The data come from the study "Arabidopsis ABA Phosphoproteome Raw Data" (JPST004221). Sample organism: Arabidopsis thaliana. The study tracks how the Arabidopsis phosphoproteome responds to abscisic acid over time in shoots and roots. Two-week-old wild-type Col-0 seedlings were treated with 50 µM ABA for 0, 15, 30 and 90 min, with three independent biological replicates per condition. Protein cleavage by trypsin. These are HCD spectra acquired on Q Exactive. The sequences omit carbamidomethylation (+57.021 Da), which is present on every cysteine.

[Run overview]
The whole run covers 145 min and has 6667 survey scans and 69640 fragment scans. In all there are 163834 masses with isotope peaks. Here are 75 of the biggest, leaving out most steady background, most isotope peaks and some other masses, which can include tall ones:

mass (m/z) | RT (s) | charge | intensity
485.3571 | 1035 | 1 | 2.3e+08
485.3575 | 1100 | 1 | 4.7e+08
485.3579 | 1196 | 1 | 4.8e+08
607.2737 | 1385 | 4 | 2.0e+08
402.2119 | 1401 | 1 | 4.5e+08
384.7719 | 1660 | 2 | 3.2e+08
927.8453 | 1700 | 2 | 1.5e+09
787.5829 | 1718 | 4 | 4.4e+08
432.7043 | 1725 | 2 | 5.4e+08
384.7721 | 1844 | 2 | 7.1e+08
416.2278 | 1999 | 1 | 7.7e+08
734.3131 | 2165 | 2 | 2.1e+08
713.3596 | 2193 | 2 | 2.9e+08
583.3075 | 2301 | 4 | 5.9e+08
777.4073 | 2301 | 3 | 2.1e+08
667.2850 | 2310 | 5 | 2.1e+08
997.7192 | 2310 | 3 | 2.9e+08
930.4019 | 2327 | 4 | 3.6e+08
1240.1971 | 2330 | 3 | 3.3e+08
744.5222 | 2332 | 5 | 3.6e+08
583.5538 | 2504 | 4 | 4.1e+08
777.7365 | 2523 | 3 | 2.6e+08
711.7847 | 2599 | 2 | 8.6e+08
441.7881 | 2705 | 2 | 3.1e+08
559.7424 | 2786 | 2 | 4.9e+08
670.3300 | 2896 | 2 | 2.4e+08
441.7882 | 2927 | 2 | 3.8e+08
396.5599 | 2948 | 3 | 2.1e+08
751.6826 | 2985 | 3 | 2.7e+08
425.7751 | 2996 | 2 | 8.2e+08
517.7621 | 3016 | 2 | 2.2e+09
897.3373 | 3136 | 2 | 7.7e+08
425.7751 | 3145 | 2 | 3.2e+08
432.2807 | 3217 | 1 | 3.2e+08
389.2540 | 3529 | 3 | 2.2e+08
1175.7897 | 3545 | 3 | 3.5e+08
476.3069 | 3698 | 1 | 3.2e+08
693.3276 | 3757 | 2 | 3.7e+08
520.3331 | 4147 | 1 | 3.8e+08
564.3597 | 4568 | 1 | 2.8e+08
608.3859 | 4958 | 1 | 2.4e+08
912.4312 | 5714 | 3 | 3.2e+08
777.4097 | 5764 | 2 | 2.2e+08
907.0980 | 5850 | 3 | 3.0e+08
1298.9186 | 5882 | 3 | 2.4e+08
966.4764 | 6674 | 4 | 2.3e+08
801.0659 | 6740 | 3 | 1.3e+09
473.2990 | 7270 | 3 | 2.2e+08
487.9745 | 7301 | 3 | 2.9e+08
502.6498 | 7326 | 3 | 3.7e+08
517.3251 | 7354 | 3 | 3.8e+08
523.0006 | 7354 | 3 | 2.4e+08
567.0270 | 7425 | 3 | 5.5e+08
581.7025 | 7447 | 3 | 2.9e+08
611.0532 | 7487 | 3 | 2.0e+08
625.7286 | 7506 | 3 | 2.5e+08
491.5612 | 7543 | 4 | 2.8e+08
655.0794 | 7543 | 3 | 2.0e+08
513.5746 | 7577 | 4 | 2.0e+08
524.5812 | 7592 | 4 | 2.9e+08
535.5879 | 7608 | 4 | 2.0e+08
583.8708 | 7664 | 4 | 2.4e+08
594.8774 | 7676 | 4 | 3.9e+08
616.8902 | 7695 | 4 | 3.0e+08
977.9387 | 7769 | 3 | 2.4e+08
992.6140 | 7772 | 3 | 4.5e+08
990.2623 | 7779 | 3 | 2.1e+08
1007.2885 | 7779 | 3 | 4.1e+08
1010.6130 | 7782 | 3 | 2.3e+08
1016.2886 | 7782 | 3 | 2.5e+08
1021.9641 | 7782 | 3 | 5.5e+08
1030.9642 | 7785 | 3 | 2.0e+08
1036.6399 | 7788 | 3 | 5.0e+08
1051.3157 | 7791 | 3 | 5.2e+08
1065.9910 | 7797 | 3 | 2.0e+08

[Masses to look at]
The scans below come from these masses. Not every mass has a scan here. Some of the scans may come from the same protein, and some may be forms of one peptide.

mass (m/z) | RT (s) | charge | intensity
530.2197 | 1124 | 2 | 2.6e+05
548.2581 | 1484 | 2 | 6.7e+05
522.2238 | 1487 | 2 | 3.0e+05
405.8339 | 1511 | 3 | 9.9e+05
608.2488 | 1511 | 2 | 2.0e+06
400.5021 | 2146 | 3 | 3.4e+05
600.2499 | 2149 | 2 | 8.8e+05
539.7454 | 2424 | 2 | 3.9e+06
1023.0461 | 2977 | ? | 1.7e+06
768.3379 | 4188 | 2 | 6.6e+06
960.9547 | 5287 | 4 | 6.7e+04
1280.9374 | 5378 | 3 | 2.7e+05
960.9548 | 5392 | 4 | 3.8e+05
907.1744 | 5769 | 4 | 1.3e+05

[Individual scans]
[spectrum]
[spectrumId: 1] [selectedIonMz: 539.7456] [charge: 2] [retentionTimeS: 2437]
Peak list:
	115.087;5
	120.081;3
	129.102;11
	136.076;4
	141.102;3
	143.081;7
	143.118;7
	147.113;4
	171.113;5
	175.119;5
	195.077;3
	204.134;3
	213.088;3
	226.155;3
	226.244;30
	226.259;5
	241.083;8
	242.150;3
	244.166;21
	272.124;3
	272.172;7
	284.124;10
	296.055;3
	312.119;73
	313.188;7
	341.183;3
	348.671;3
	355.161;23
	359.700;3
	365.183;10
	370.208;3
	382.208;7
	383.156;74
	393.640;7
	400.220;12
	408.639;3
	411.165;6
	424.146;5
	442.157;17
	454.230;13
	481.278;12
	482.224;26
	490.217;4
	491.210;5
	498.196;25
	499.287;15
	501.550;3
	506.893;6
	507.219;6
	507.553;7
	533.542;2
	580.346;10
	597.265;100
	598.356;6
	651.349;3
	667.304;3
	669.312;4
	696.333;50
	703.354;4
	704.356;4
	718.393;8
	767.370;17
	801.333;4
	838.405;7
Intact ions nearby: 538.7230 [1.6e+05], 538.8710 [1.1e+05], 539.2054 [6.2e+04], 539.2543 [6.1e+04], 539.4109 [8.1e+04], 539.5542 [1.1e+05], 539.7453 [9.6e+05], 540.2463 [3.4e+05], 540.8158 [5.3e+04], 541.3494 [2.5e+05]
Peptide candidates:
1. [Gln->pyro-Glu]-QEAAVVSS[Phospho]PK 99%
Protein: Probable ADP-ribosylation factor GTPase-activating protein AGD9 (AGD9, Q9FIQ0)
Assignments: y(5) = 597.265, b(4) = 383.156, b(3) = 312.119, y(6) = 696.333, b(5) = 482.224, y(4) = 498.196, a(4) = 355.161, y(2) = 244.166, y(7) = 767.370, y(5)-H3PO4 = 499.287, a(5) = 454.230, y(4)-H3PO4 = 400.220, y(1)-H2O = 129.102, a(3) = 284.124, b(2) = 241.083, AV-CO internal = 143.118, y(3)-H3PO4 = 313.188, AA internal = 143.081, y(8) = 838.405, y(6)-H3PO4 = 598.356, y(3) = 411.165, AV internal = 171.113, AA-CO internal = 115.087, y(1) = 147.113, EAA internal = 272.124, a(2) = 213.088, y(6)^2 = 348.671, y(2)-H2O = 226.155, AAV internal = 242.150

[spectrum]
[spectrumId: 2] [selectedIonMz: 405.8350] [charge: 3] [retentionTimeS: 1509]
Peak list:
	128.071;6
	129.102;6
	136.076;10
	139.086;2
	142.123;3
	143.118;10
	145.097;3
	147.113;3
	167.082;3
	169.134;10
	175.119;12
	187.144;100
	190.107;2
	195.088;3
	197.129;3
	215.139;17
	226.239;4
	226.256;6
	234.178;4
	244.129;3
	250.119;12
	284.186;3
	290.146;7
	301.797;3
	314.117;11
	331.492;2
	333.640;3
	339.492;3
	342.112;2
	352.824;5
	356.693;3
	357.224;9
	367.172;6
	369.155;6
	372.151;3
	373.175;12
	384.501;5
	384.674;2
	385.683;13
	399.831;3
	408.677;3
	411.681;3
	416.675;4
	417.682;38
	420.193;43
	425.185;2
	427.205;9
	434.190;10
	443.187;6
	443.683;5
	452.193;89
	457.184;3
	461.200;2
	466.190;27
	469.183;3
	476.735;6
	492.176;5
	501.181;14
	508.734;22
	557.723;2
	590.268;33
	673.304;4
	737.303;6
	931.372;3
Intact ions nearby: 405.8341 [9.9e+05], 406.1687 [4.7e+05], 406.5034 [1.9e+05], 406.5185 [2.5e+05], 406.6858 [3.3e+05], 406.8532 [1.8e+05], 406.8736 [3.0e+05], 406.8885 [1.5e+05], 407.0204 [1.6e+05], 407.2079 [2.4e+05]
Peptide candidates:
1. TLS[Phospho]PM[Oxidation]YHDR 99%
Protein: Probable beta-1,4-xylosyltransferase IRX9H (IRX9H, Q9SXC4)
Assignments: a(2) = 187.144, y(7)-H3PO4^2 = 452.193, y(6)^2 = 417.682, y(4) = 590.268, y(8)-H3PO4^2 = 508.734, b(2) = 215.139, y(7)^2 = 501.181, y(6)-CH4SO^2 = 385.683, y(1) = 175.119, prec-H3PO4^3 = 373.175, imm. Y = 136.076, y(3) = 427.205, y(2) = 290.146, y(5)^2 = 369.155, y(5) = 737.303, y(7)-H2O^2 = 492.176, prec-CH4SO^3 = 384.501, y(5)-CH4SO = 673.304, y(8)^3 = 372.151, b(2)-H2O = 197.129, y(6)-H2O^2 = 408.677, prec-H2O^3 = 399.831, y(7)-CH4SO^2 = 469.183, y(8)^2 = 557.723

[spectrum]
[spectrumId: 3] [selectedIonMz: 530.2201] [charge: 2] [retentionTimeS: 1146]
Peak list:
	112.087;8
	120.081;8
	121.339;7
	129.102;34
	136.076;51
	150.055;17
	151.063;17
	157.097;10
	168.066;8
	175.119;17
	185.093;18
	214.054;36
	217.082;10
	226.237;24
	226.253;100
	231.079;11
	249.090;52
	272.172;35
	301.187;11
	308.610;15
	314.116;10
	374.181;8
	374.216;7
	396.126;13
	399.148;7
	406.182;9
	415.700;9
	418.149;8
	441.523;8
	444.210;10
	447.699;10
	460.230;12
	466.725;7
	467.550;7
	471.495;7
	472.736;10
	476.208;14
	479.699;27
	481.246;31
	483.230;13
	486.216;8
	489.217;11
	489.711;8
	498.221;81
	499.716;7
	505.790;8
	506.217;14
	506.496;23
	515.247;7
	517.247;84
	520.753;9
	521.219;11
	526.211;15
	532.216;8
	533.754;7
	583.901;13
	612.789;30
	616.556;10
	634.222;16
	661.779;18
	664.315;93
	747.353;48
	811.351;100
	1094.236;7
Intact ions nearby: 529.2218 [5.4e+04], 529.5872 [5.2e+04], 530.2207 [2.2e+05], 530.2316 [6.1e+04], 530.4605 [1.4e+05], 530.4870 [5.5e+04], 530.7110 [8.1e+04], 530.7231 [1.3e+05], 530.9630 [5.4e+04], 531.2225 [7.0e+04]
Peptide candidates:
1. TM[Oxidation]M[Oxidation]FGGNNR 99%
Protein: Probable ADP-ribosylation factor GTPase-activating protein AGD9 (AGD9, Q9FIQ0) (or a close relative)
Assignments: y(7) = 811.351, y(6) = 664.315, y(5) = 517.247, prec-CH4SO^2 = 498.221, b(2) = 249.090, y(7)-CH4SO = 747.353, y(8)^2 = 479.699, b(2)-CH4SO = 185.093, y(1) = 175.119, b(3) = 396.126, y(4) = 460.230, b(2)-H2O = 231.079, prec-H2O^2 = 521.219, y(8)-CH4SO^2 = 447.699, y(7)^2 = 406.182, imm. R-NH3 = 112.087, y(7)-CH4SO^2 = 374.181, imm. F = 120.081

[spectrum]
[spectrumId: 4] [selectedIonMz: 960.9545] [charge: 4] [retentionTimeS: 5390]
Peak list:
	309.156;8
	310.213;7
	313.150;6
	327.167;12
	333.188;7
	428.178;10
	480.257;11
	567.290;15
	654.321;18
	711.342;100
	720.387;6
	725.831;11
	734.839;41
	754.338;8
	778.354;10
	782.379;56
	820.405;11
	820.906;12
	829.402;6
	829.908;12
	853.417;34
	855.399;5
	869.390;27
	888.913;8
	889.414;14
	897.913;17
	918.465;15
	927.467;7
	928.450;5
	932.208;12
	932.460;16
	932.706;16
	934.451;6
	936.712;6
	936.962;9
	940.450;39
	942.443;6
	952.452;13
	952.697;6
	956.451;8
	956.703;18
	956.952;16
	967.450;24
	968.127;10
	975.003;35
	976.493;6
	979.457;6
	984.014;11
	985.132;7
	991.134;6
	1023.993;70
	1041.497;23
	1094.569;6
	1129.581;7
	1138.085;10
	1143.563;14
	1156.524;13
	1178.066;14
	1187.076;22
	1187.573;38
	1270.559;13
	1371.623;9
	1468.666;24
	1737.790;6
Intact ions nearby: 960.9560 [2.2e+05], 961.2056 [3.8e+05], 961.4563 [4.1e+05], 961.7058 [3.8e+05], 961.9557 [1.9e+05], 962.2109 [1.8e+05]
Peptide candidates:
1. S[Phospho]KDNLYEQKPEEPVPVIPAASPTNDTSAAGSSFASR 99%
Protein: Probable ADP-ribosylation factor GTPase-activating protein AGD9 (AGD9, Q9FIQ0)
Assignments: y(7) = 711.342, b(17)^2 = 1023.993, y(8) = 782.379, y(15)^2 = 734.839, y(10) = 940.450, b(21)^2 isotope = 1187.573, b(17)-H3PO4^2 = 975.003, y(9) = 853.417, b(14)^2 = 869.390, y(15) = 1468.666, b(16)^2 = 967.450, y(11) = 1041.497, b(21)^2 = 1187.076, prec-NH3^4 = 956.703, y(6) = 654.321, y(19)^2 = 897.913, prec-NH3^4 isotope = 956.952, y(5) = 567.290, b(16)-H3PO4^2 = 918.465, y(19)-H2O^2 isotope = 889.414, b(20)^2 = 1143.563, b(21)-H2O^2 = 1178.066, y(13) = 1270.559, y(12) = 1156.524, b(14)-H3PO4^2 isotope = 820.906, PAAS internal = 327.167, y(15)-H2O^2 = 725.831, y(4) = 480.257, b(14)-H3PO4^2 = 820.405, PTND internal = 428.178, y(16)^2 = 778.354, b(21)-H3PO4^2 = 1138.085, y(14) = 1371.623, prec-H2O^4 = 956.451, y(19)-H2O^2 = 888.913, PVI internal = 310.213, y(3) = 333.188, b(20)-H3PO4^2 = 1094.569, b(3)-H3PO4 = 313.150, b(14) = 1737.790

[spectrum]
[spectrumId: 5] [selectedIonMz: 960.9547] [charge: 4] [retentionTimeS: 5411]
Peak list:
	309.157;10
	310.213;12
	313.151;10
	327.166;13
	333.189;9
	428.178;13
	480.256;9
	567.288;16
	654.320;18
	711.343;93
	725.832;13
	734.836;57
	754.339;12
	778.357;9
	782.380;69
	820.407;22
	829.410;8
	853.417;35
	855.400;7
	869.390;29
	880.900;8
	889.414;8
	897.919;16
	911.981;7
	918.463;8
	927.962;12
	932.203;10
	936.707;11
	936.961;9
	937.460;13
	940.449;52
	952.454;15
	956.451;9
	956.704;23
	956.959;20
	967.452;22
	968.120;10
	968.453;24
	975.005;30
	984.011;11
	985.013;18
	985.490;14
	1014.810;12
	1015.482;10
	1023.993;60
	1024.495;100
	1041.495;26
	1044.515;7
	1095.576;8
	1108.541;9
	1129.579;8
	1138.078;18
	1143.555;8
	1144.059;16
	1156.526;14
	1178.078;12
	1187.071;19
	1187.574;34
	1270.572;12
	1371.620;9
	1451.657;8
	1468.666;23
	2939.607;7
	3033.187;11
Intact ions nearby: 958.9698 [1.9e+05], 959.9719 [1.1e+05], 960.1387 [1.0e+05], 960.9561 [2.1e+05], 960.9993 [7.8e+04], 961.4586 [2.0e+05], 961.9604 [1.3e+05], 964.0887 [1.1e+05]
Same precursor as scan 4 and at about the same time. The peaks in common include that scan's y(11), y(12), y(13), y(14), y(15), y(15)^2, y(16)^2 and y(19)^2.
Peptide candidates:
1. S[Phospho]KDNLYEQKPEEPVPVIPAASPTNDTSAAGSSFASR 99%
Protein: Probable ADP-ribosylation factor GTPase-activating protein AGD9 (AGD9, Q9FIQ0)
Assignments: b(17)^2 isotope = 1024.495, y(7) = 711.343, y(8) = 782.380, b(17)^2 = 1023.993, y(15)^2 = 734.836, y(10) = 940.449, y(9) = 853.417, b(21)^2 isotope = 1187.574, b(17)-H3PO4^2 = 975.005, b(14)^2 = 869.390, y(11) = 1041.495, y(15) = 1468.666, prec-NH3^4 = 956.704, b(16)^2 = 967.452, b(14)-H3PO4^2 = 820.407, prec-NH3^4 isotope = 956.959, b(21)^2 = 1187.071, b(21)-H3PO4^2 = 1138.078, y(6) = 654.320, y(5) = 567.288, b(20)^2 isotope = 1144.059, y(19)^2 = 897.919, y(12) = 1156.526, PAAS internal = 327.166, PTND internal = 428.178, y(15)-H2O^2 = 725.832, y(13) = 1270.572, PVI internal = 310.213, b(21)-H2O^2 = 1178.078, b(17)-NH3^2 = 1015.482, b(3)-H3PO4 = 313.151, y(3) = 333.189, prec-H2O^4 = 956.451, y(4) = 480.256, y(16)^2 = 778.357, y(14) = 1371.620, b(20)^2 = 1143.555, b(16)-H3PO4^2 = 918.463

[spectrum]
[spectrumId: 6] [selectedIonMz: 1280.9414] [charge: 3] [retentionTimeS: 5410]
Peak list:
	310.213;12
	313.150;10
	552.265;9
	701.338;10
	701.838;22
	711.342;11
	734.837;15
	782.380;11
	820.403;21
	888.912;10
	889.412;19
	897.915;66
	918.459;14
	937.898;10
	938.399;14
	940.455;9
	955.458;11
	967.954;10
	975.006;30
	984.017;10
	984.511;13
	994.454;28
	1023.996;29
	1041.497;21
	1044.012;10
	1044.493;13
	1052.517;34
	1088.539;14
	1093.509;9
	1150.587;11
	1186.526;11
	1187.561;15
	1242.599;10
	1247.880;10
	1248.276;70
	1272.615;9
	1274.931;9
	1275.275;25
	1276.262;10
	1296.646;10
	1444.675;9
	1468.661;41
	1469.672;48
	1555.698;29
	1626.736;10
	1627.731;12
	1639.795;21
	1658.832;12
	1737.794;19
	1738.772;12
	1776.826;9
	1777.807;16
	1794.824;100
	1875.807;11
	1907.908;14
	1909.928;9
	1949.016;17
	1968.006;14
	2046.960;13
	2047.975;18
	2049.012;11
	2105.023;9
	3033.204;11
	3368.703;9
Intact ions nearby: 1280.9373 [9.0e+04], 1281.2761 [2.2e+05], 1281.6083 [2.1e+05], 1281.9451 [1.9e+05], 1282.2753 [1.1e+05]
The same neutral mass as scan 5, at another charge and at about the same time. The peaks in common include scan 5's b(17)^2, y(7), y(8), y(10), y(11), y(15), y(15)^2 and y(19)^2.
Peptide candidates:
1. S[Phospho]KDNLYEQKPEEPVPVIPAASPTNDTSAAGSSFASR 90%
Protein: Probable ADP-ribosylation factor GTPase-activating protein AGD9 (AGD9, Q9FIQ0)
Assignments: y(19) = 1794.824, prec-H3PO4^3 = 1248.276, y(19)^2 = 897.915, y(15) isotope = 1469.672, y(15) = 1468.661, y(22)^2 = 1052.517, b(17)-H3PO4^2 = 975.006, y(16) = 1555.698, b(17)^2 = 1023.996, prec-NH3^3 = 1275.275, b(14)-H3PO4^2 = 820.403, b(14)-H3PO4 = 1639.795, y(11) = 1041.497, b(14) = 1737.794, y(19)-NH3^2 = 889.412, b(17) isotope = 2047.975, b(17)-H3PO4 = 1949.016, y(19)-NH3 = 1777.807, y(15)^2 = 734.837, b(16)-H3PO4^2 = 918.459, y(20) = 1907.908, b(9)-H3PO4 = 1088.539, b(17) = 2046.960, y(32)^2 = 1658.832, PVI internal = 310.213, y(17) isotope = 1627.731, y(24)^2 = 1150.587, y(7) = 711.342, b(9) = 1186.526, y(8) = 782.380, y(19)-H2O^2 = 888.912, y(22)-NH3^2 = 1044.012, y(17) = 1626.736, b(3)-H3PO4 = 313.150, y(10) = 940.455, PEEPV internal = 552.265, y(19)-H2O = 1776.826, prec-H2O^3 = 1274.931

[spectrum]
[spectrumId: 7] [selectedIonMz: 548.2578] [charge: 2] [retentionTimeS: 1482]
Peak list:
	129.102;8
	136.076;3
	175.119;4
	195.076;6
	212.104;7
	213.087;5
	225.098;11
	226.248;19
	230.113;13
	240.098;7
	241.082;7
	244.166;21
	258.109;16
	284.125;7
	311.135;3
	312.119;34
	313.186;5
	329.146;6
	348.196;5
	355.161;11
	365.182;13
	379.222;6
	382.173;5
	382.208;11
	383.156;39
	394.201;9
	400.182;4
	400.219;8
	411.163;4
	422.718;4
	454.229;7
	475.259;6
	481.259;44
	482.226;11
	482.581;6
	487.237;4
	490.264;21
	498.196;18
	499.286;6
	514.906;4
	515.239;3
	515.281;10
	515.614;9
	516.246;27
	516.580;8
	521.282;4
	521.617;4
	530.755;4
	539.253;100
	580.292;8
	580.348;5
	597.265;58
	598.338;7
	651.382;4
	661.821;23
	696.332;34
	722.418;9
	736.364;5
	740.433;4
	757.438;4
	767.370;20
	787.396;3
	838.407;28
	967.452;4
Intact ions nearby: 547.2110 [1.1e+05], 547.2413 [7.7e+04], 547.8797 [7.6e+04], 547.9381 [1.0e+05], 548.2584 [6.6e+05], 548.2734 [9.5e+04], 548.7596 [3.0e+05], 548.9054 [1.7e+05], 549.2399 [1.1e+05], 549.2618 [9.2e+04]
Against scan 1, the neutral mass is about 17.02 Da heavier. The peaks in common include scan 1's y(2), y(3), y(4), y(5), y(6), y(7) and y(8). Shifted by that mass: that scan's b(2) to 258.109, b(3) to 329.146, b(4) to 400.182.
Peptide candidates:
1. QEAAVVSS[Phospho]PK 99%
Protein: Probable ADP-ribosylation factor GTPase-activating protein AGD9 (AGD9, Q9FIQ0)
Assignments: prec-H2O^2 = 539.253, y(5) = 597.265, b(4)-NH3 = 383.156, y(6) = 696.332, b(3)-NH3 = 312.119, y(8) = 838.407, y(2) = 244.166, y(7) = 767.370, y(4) = 498.196, b(2) = 258.109, a(2) = 230.113, b(5)-NH3 = 482.226, y(1)-H2O = 129.102, y(4)-H3PO4 = 400.219, b(2)-H2O = 240.098, b(2)-NH3 = 241.082, y(5)-H3PO4 = 499.286, b(3) = 329.146, y(3)-H3PO4 = 313.186, b(4)-H2O = 382.173, y(8)-H3PO4 = 740.433, y(3) = 411.163, b(4) = 400.182, y(9) = 967.452, b(3)-H2O = 311.135

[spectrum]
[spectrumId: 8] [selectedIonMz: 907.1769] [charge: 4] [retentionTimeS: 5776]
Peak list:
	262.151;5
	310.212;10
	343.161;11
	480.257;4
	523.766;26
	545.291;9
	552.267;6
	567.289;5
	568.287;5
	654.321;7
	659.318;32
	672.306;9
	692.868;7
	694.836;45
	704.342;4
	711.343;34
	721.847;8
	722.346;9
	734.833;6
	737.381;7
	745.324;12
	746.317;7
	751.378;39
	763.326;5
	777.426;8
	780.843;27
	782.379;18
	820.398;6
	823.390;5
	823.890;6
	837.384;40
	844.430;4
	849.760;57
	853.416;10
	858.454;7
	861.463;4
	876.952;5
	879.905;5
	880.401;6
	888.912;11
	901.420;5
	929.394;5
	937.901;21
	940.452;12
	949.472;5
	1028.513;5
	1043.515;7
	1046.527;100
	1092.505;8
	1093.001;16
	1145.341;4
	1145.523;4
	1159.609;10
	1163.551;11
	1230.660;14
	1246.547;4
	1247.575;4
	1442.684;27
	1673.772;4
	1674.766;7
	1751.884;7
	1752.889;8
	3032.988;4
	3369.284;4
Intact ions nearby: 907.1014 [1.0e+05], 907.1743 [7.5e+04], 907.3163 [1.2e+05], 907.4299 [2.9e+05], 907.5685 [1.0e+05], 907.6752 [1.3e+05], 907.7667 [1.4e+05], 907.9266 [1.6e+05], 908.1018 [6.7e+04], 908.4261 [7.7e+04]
Relative to scan 4, the neutral mass is about 215.11 Da lighter. Shared peaks include scan 4's y(4), y(5), y(6), y(7), y(8), y(9), y(10) and y(15)^2.
Peptide candidates:
1. DNLYEQKPEEPVPVIPAAS[Phospho]PTNDTSAAGSSFASR 85%
Protein: Probable ADP-ribosylation factor GTPase-activating protein AGD9 (AGD9, Q9FIQ0)
Assignments: y(7) = 711.343, b(12) = 1442.684, y(19)^2 = 937.901, y(8) = 782.379, y(22)^2 isotope = 1093.001, y(10) = 940.452, y(19)-H3PO4^2 = 888.912, b(3) = 343.161, y(9) = 853.416, PVI internal = 310.212, b(12)^2 isotope = 722.346, b(11)^2 = 672.306, b(15) isotope = 1752.889, y(22)^2 = 1092.505, b(12)^2 = 721.847, y(6) = 654.321, y(22)-H3PO4^2 = 1043.515, b(15) = 1751.884, y(15)^2 = 734.833, PEEPV internal = 552.267, y(19)-NH3^2 = 929.394, y(5) = 567.289, y(2) = 262.151, b(6) = 763.326, y(4) = 480.257, b(32)-H2O^2 = 1673.772, b(10) = 1246.547

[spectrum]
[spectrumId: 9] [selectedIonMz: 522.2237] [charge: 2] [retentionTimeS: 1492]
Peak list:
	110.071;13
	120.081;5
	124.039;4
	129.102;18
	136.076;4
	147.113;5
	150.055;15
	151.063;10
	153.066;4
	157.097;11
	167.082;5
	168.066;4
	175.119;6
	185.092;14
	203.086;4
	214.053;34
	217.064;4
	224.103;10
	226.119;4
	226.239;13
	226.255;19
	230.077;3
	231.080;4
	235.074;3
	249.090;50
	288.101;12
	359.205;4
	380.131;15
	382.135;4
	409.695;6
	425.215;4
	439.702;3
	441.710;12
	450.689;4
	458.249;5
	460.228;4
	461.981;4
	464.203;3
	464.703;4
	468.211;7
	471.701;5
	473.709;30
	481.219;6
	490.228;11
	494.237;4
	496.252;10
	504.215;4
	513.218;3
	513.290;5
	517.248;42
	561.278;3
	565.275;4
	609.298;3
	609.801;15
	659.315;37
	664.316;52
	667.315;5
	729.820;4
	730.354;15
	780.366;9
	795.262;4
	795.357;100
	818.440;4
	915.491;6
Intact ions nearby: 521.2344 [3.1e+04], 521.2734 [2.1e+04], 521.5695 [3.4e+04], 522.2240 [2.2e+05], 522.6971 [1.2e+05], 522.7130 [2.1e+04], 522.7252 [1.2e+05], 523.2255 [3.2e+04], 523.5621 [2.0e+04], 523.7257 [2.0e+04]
Relative to scan 3, the neutral mass is about 15.99 Da lighter. The peaks in common include that scan's b(2), y(1), y(4), y(5) and y(6). Moved by the same mass, divided by the ion's charge: that scan's b(3) to 380.131, y(7) to 795.357, y(8)^2 to 471.701.
Peptide candidates:
1. TM[Oxidation]MFGGNNR 99%
Protein: Probable ADP-ribosylation factor GTPase-activating protein AGD9 (AGD9, Q9FIQ0) (or a close relative)
Assignments: y(7) = 795.357, y(6) = 664.316, b(2) = 249.090, y(5) = 517.248, b(3) = 380.131, b(2)-CH4SO = 185.092, prec-CH4SO^2 = 490.228, y(1) = 175.119, imm. F = 120.081, y(8)^2 = 471.701, y(4) = 460.228, b(2)-H2O = 231.080, prec-H2O^2 = 513.218, y(8)-CH4SO^2 = 439.702

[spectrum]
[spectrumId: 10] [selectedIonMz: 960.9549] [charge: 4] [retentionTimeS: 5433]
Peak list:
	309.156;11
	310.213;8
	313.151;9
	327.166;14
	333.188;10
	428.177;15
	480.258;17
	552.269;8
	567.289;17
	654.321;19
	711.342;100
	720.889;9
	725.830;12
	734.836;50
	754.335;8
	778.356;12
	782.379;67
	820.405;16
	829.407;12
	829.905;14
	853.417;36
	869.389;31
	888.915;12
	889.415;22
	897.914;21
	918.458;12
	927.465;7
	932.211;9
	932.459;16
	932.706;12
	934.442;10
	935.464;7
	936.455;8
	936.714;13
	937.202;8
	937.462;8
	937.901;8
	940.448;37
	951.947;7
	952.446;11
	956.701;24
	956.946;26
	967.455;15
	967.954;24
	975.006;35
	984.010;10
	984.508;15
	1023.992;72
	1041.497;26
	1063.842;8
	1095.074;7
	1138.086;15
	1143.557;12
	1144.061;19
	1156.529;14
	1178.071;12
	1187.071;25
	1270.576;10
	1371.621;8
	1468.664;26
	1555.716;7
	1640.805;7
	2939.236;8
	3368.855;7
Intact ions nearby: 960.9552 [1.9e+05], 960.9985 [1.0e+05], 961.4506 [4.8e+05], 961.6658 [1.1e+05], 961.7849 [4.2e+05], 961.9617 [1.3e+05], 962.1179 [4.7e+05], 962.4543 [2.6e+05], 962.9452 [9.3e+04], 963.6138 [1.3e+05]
Same precursor as scan 5 and at about the same time. The peaks in common include scan 5's y(11), y(12), y(13), y(14), y(15), y(15)^2, y(16)^2 and y(19)^2.
Peptide candidates:
1. S[Phospho]KDNLYEQKPEEPVPVIPAASPTNDTSAAGSSFASR 99%
Protein: Probable ADP-ribosylation factor GTPase-activating protein AGD9 (AGD9, Q9FIQ0)
Assignments: y(7) = 711.342, b(17)^2 = 1023.992, y(8) = 782.379, y(15)^2 = 734.836, y(10) = 940.448, y(9) = 853.417, b(17)-H3PO4^2 = 975.006, b(14)^2 = 869.389, y(15) = 1468.664, y(11) = 1041.497, prec-NH3^4 isotope = 956.946, b(21)^2 = 1187.071, b(16)^2 isotope = 967.954, prec-NH3^4 = 956.701, y(19)-H2O^2 isotope = 889.415, y(19)^2 = 897.914, y(6) = 654.321, b(20)^2 isotope = 1144.061, y(5) = 567.289, y(4) = 480.258, b(14)-H3PO4^2 = 820.405, PTND internal = 428.177, b(21)-H3PO4^2 = 1138.086, b(16)^2 = 967.455, PAAS internal = 327.166, y(12) = 1156.529, prec-H3PO4^4 isotope = 936.714, y(19)-H2O^2 = 888.915, b(16)-H3PO4^2 = 918.458, y(15)-H2O^2 = 725.830, b(20)^2 = 1143.557, y(16)^2 = 778.356, b(21)-H2O^2 = 1178.071, y(3) = 333.188, y(13) = 1270.576, b(3)-H3PO4 = 313.151, PVI internal = 310.213, y(14) = 1371.621, prec-H3PO4^4 = 936.455, PEEPV internal = 552.269, y(16) = 1555.716

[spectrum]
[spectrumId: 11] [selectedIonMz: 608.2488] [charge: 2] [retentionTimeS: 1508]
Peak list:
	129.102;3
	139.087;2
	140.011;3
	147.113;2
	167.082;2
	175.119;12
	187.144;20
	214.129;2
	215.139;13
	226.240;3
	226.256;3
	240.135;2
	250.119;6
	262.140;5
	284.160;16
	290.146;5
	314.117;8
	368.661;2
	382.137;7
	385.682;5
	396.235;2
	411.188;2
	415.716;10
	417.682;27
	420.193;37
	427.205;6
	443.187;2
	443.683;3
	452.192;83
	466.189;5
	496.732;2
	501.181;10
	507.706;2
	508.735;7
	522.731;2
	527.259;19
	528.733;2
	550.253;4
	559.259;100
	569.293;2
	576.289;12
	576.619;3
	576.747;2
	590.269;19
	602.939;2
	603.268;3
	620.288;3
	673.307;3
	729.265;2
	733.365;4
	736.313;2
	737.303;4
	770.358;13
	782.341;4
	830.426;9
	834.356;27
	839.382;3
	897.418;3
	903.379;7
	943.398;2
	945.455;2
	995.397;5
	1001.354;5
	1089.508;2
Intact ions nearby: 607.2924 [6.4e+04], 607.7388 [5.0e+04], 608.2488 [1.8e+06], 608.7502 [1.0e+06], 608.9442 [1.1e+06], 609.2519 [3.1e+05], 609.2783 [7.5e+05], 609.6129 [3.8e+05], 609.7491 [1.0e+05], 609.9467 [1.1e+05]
The same neutral mass as scan 2, in a different charge state and at about the same time. Shared peaks include that scan's b(2), y(1), y(2), y(3), y(4), y(5), y(6)^2 and y(7)^2.
Peptide candidates:
1. TLS[Phospho]PM[Oxidation]YHDR 99%
Protein: Probable beta-1,4-xylosyltransferase IRX9H (IRX9H, Q9SXC4)
Assignments: prec-H3PO4^2 = 559.259, y(7)-H3PO4^2 = 452.192, y(6) = 834.356, y(6)^2 = 417.682, a(2) = 187.144, y(4) = 590.269, b(3)-H3PO4 = 284.160, y(6)-CH4SO = 770.358, b(2) = 215.139, y(1) = 175.119, y(7)^2 = 501.181, y(7)-H3PO4 = 903.379, y(8)-H3PO4^2 = 508.735, b(3) = 382.137, y(3) = 427.205, y(6)-CH4SO^2 = 385.682, y(7) = 1001.354, y(2) = 290.146, y(5) = 737.303, y(5)-CH4SO = 673.307, b(8)-H3PO4 = 943.398

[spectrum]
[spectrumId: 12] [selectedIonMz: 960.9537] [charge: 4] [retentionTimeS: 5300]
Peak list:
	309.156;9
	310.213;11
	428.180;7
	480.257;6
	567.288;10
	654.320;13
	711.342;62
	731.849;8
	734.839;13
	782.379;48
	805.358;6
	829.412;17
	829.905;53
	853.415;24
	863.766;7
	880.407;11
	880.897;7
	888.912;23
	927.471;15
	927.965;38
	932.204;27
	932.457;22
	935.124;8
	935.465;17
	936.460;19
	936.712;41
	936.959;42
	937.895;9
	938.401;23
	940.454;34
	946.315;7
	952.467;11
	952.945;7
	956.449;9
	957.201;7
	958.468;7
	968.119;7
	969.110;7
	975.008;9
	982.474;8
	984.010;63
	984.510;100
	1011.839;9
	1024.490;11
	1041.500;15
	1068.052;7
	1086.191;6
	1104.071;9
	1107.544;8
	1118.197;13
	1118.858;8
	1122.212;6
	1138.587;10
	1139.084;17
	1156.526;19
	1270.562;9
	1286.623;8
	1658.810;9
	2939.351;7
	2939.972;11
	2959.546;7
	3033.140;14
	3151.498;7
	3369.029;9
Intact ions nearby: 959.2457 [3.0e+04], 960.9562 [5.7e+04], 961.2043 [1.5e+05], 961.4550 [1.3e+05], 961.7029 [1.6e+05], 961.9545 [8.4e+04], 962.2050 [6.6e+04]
Same precursor as scan 4. A modification may sit on another residue here, which would move the fragments between the two sites. Shared peaks include scan 4's y(7), y(8), y(9), y(10), y(11), y(12), y(13) and y(15)^2.
Peptide candidates:
1. SKDNLYEQKPEEPVPVIPAAS[Phospho]PTNDTSAAGSSFASR 90%
Protein: Probable ADP-ribosylation factor GTPase-activating protein AGD9 (AGD9, Q9FIQ0)
Assignments: b(17)^2 isotope = 984.510, b(17)^2 = 984.010, y(7) = 711.342, y(8) = 782.379, prec-H3PO4^4 2nd isotope = 936.959, prec-H3PO4^4 isotope = 936.712, y(10) = 940.454, y(9) = 853.415, y(19)-H3PO4^2 = 888.912, y(12) = 1156.526, prec-H3PO4^4 = 936.460, b(14)^2 = 829.412, y(11) = 1041.500, b(16)^2 = 927.471, y(6) = 654.320, y(15)^2 = 734.839, PVI internal = 310.213, y(5) = 567.288, b(17)-H2O^2 = 975.008, y(19)^2 = 937.895, prec-H2O^4 = 956.449, y(13) = 1270.562, b(4)-NH3 = 428.180, b(19)^2 = 1068.052, y(4) = 480.257

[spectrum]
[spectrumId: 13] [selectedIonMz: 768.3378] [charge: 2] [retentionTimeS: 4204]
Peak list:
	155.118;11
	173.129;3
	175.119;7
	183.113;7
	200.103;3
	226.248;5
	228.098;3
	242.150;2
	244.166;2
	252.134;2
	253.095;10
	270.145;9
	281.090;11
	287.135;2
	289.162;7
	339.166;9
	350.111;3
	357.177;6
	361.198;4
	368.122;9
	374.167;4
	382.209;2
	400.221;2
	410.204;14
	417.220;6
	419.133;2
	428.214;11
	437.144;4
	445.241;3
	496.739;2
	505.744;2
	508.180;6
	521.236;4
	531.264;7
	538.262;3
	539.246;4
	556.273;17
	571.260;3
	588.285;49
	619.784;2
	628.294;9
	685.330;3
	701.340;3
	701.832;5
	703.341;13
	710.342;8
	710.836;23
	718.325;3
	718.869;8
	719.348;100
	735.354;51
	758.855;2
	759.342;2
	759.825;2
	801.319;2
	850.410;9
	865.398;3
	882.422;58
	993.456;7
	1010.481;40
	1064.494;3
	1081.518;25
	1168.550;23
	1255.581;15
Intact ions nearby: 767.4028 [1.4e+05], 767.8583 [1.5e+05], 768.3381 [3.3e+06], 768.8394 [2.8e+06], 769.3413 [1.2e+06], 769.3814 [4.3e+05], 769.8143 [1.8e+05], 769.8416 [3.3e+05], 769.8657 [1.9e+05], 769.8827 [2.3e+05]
Peptide candidates:
1. S[Phospho]ISSAQFFGNQNR 99%
Protein: Probable ADP-ribosylation factor GTPase-activating protein AGD9 (AGD9, Q9FIQ0)
Assignments: prec-H3PO4^2 = 719.348, y(7) = 882.422, y(6) = 735.354, y(5) = 588.285, y(8) = 1010.481, y(9) = 1081.518, y(10) = 1168.550, b(6)-H3PO4 = 556.273, y(11) = 1255.581, b(7)-H3PO4 = 703.341, b(5)-H3PO4 = 428.214, b(2) = 281.090, a(2) = 253.095, b(3) = 368.122, y(11)^2 = 628.294, b(3)-H3PO4 = 270.145, b(8)-H3PO4 = 850.410, y(8)-NH3 = 993.456, y(1) = 175.119, y(2) = 289.162, y(4) = 531.264, b(2)-H3PO4 = 183.113, y(3) = 417.220, b(4)-H3PO4 = 357.177, b(5)-H2O = 508.180, b(4)-H2O = 437.144, SSAQ internal = 374.167, y(7)-NH3 = 865.398, AQ internal = 200.103, y(9)-NH3 = 1064.494, b(3)-H2O = 350.111, y(6)-NH3 = 718.325, y(5)-NH3 = 571.260, y(8)^2 = 505.744, y(11)-NH3^2 = 619.784, b(7) = 801.319, SAQ internal = 287.135, prec-NH3^2 = 759.825

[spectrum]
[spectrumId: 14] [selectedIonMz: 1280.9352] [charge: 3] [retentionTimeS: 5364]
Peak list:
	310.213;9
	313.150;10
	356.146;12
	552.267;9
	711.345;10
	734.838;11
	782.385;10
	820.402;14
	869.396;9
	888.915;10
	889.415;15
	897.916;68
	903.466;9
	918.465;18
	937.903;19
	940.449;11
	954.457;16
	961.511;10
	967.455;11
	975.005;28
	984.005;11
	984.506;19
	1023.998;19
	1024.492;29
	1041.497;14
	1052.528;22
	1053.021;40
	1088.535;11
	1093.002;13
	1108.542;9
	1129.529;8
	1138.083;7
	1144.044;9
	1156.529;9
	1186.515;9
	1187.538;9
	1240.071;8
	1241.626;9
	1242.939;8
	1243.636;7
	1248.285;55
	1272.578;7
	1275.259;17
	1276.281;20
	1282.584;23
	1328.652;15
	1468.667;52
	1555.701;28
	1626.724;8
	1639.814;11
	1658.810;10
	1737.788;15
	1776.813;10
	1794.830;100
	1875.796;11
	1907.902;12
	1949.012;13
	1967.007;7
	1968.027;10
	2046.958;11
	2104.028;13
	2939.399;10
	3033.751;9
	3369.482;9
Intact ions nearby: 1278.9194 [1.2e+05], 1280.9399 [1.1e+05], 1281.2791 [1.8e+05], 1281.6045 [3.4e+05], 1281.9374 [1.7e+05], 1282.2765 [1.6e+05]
The same neutral mass as scan 12, at another charge. A modification may sit on another residue here, which would move the fragments between the two sites. Shared peaks include scan 12's y(7), y(8), y(10), y(11), y(12) and y(15)^2.
Peptide candidates:
1. S[Phospho]KDNLYEQKPEEPVPVIPAASPTNDTSAAGSSFASR 90%
Protein: Probable ADP-ribosylation factor GTPase-activating protein AGD9 (AGD9, Q9FIQ0)
Assignments: y(19) = 1794.830, y(19)^2 = 897.916, prec-H3PO4^3 = 1248.285, y(15) = 1468.667, y(22)^2 isotope = 1053.021, b(17)^2 isotope = 1024.492, y(16) = 1555.701, b(17)-H3PO4^2 = 975.005, y(22)^2 = 1052.528, b(17)^2 = 1023.998, b(16)-H3PO4^2 = 918.465, prec-NH3^3 = 1275.259, y(20)^2 = 954.457, b(14) = 1737.788, y(19)-NH3^2 = 889.415, y(11) = 1041.497, b(14)-H3PO4^2 = 820.402, y(22) = 2104.028, b(17)-H3PO4 = 1949.012, PEE internal = 356.146, y(20) = 1907.902, b(9)-H3PO4 = 1088.535, b(14)-H3PO4 = 1639.814, y(15)^2 = 734.838, b(16)^2 = 967.455, y(10) = 940.449, b(17) = 2046.958, y(7) = 711.345, y(19)-H2O^2 = 888.915, y(32)^2 = 1658.810, y(8) = 782.385, y(19)-H2O = 1776.813, b(3)-H3PO4 = 313.150, b(9) = 1186.515, PEEPV internal = 552.267, PVI internal = 310.213, b(14)^2 = 869.396, y(12) = 1156.529, y(17) = 1626.724, b(21)-H3PO4^2 = 1138.083

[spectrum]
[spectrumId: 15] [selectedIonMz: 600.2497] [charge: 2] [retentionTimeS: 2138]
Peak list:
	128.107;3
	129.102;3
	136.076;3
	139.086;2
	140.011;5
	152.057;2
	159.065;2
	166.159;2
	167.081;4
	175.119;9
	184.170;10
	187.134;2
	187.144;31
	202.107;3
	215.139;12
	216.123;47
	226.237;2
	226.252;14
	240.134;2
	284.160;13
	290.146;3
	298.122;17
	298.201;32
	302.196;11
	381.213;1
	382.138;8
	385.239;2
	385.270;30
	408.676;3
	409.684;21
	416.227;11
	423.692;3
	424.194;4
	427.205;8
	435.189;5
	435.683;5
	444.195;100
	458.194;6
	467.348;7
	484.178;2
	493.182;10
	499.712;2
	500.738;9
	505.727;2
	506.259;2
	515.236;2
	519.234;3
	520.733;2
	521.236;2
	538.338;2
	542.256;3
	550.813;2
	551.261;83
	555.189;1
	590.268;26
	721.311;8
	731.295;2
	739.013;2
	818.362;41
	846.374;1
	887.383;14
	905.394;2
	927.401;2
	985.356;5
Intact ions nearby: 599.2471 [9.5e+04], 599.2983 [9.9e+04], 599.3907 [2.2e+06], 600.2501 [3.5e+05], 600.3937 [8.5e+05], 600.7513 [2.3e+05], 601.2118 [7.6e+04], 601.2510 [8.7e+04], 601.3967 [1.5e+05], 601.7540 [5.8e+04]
Against scan 11, this peptide measures about 16.00 Da lighter. Shared peaks include scan 11's b(2), b(3), y(1), y(2), y(3) and y(4). Shifted by that mass, divided by the ion's charge: that scan's y(5) to 721.311, y(6) to 818.362, y(6)^2 to 409.684, y(7) to 985.356, y(7)^2 to 493.182.
Peptide candidates:
1. TLS[Phospho]PMYHDR 99%
Protein: Probable beta-1,4-xylosyltransferase IRX9H (IRX9H, Q9SXC4)
Assignments: y(7)-H3PO4^2 = 444.195, prec-H3PO4^2 = 551.261, y(6) = 818.362, a(2) = 187.144, y(4) = 590.268, y(6)^2 = 409.684, y(7)-H3PO4 = 887.383, b(3)-H3PO4 = 284.160, b(2) = 215.139, y(7)^2 = 493.182, y(1) = 175.119, y(8)-H3PO4^2 = 500.738, y(3) = 427.205, y(5) = 721.311, b(3) = 382.138, y(7) = 985.356, y(2) = 290.146, imm. Y = 136.076, y(7)-H2O^2 = 484.178, b(8)-H3PO4 = 927.401, b(4)-H3PO4 = 381.213

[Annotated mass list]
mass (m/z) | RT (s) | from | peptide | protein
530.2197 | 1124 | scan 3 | TM[Oxidation]M[Oxidation]FGGNNR | AGD9 (or a close relative)
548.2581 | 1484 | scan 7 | QEAAVVSS[Phospho]PK | AGD9
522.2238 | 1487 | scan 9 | TM[Oxidation]MFGGNNR | AGD9 (or a close relative)
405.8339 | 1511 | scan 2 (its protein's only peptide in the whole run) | TLS[Phospho]PM[Oxidation]YHDR | IRX9H (rests on one peptide)
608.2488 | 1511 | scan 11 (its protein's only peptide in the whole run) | TLS[Phospho]PM[Oxidation]YHDR | IRX9H (rests on one peptide)
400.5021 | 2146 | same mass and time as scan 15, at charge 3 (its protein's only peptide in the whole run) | TLS[Phospho]PMYHDR | IRX9H (rests on one peptide)
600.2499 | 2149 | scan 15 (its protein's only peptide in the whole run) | TLS[Phospho]PMYHDR | IRX9H (rests on one peptide)
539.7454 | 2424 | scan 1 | [Gln->pyro-Glu]-QEAAVVSS[Phospho]PK | AGD9
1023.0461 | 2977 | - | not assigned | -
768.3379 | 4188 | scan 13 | S[Phospho]ISSAQFFGNQNR | AGD9
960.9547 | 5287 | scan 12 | SKDNLYEQKPEEPVPVIPAAS[Phospho]PTNDTSAAGSSFASR | AGD9
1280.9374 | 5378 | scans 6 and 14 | S[Phospho]KDNLYEQKPEEPVPVIPAASPTNDTSAAGSSFASR | AGD9
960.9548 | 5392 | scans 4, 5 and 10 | S[Phospho]KDNLYEQKPEEPVPVIPAASPTNDTSAAGSSFASR | AGD9
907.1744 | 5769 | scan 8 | DNLYEQKPEEPVPVIPAAS[Phospho]PTNDTSAAGSSFASR | AGD9

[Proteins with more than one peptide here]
- Scans 1, 3, 4, 5, 6, 7, 8, 9, 10, 12, 13 and 14: 5 peptides of Probable ADP-ribosylation factor GTPase-activating protein AGD9 (AGD9, Q9FIQ0). These scans cover residues 77-85, 162-171, 205-240 and 307-319 of its 402 residues. 1 of the peptides could also come from a close relative.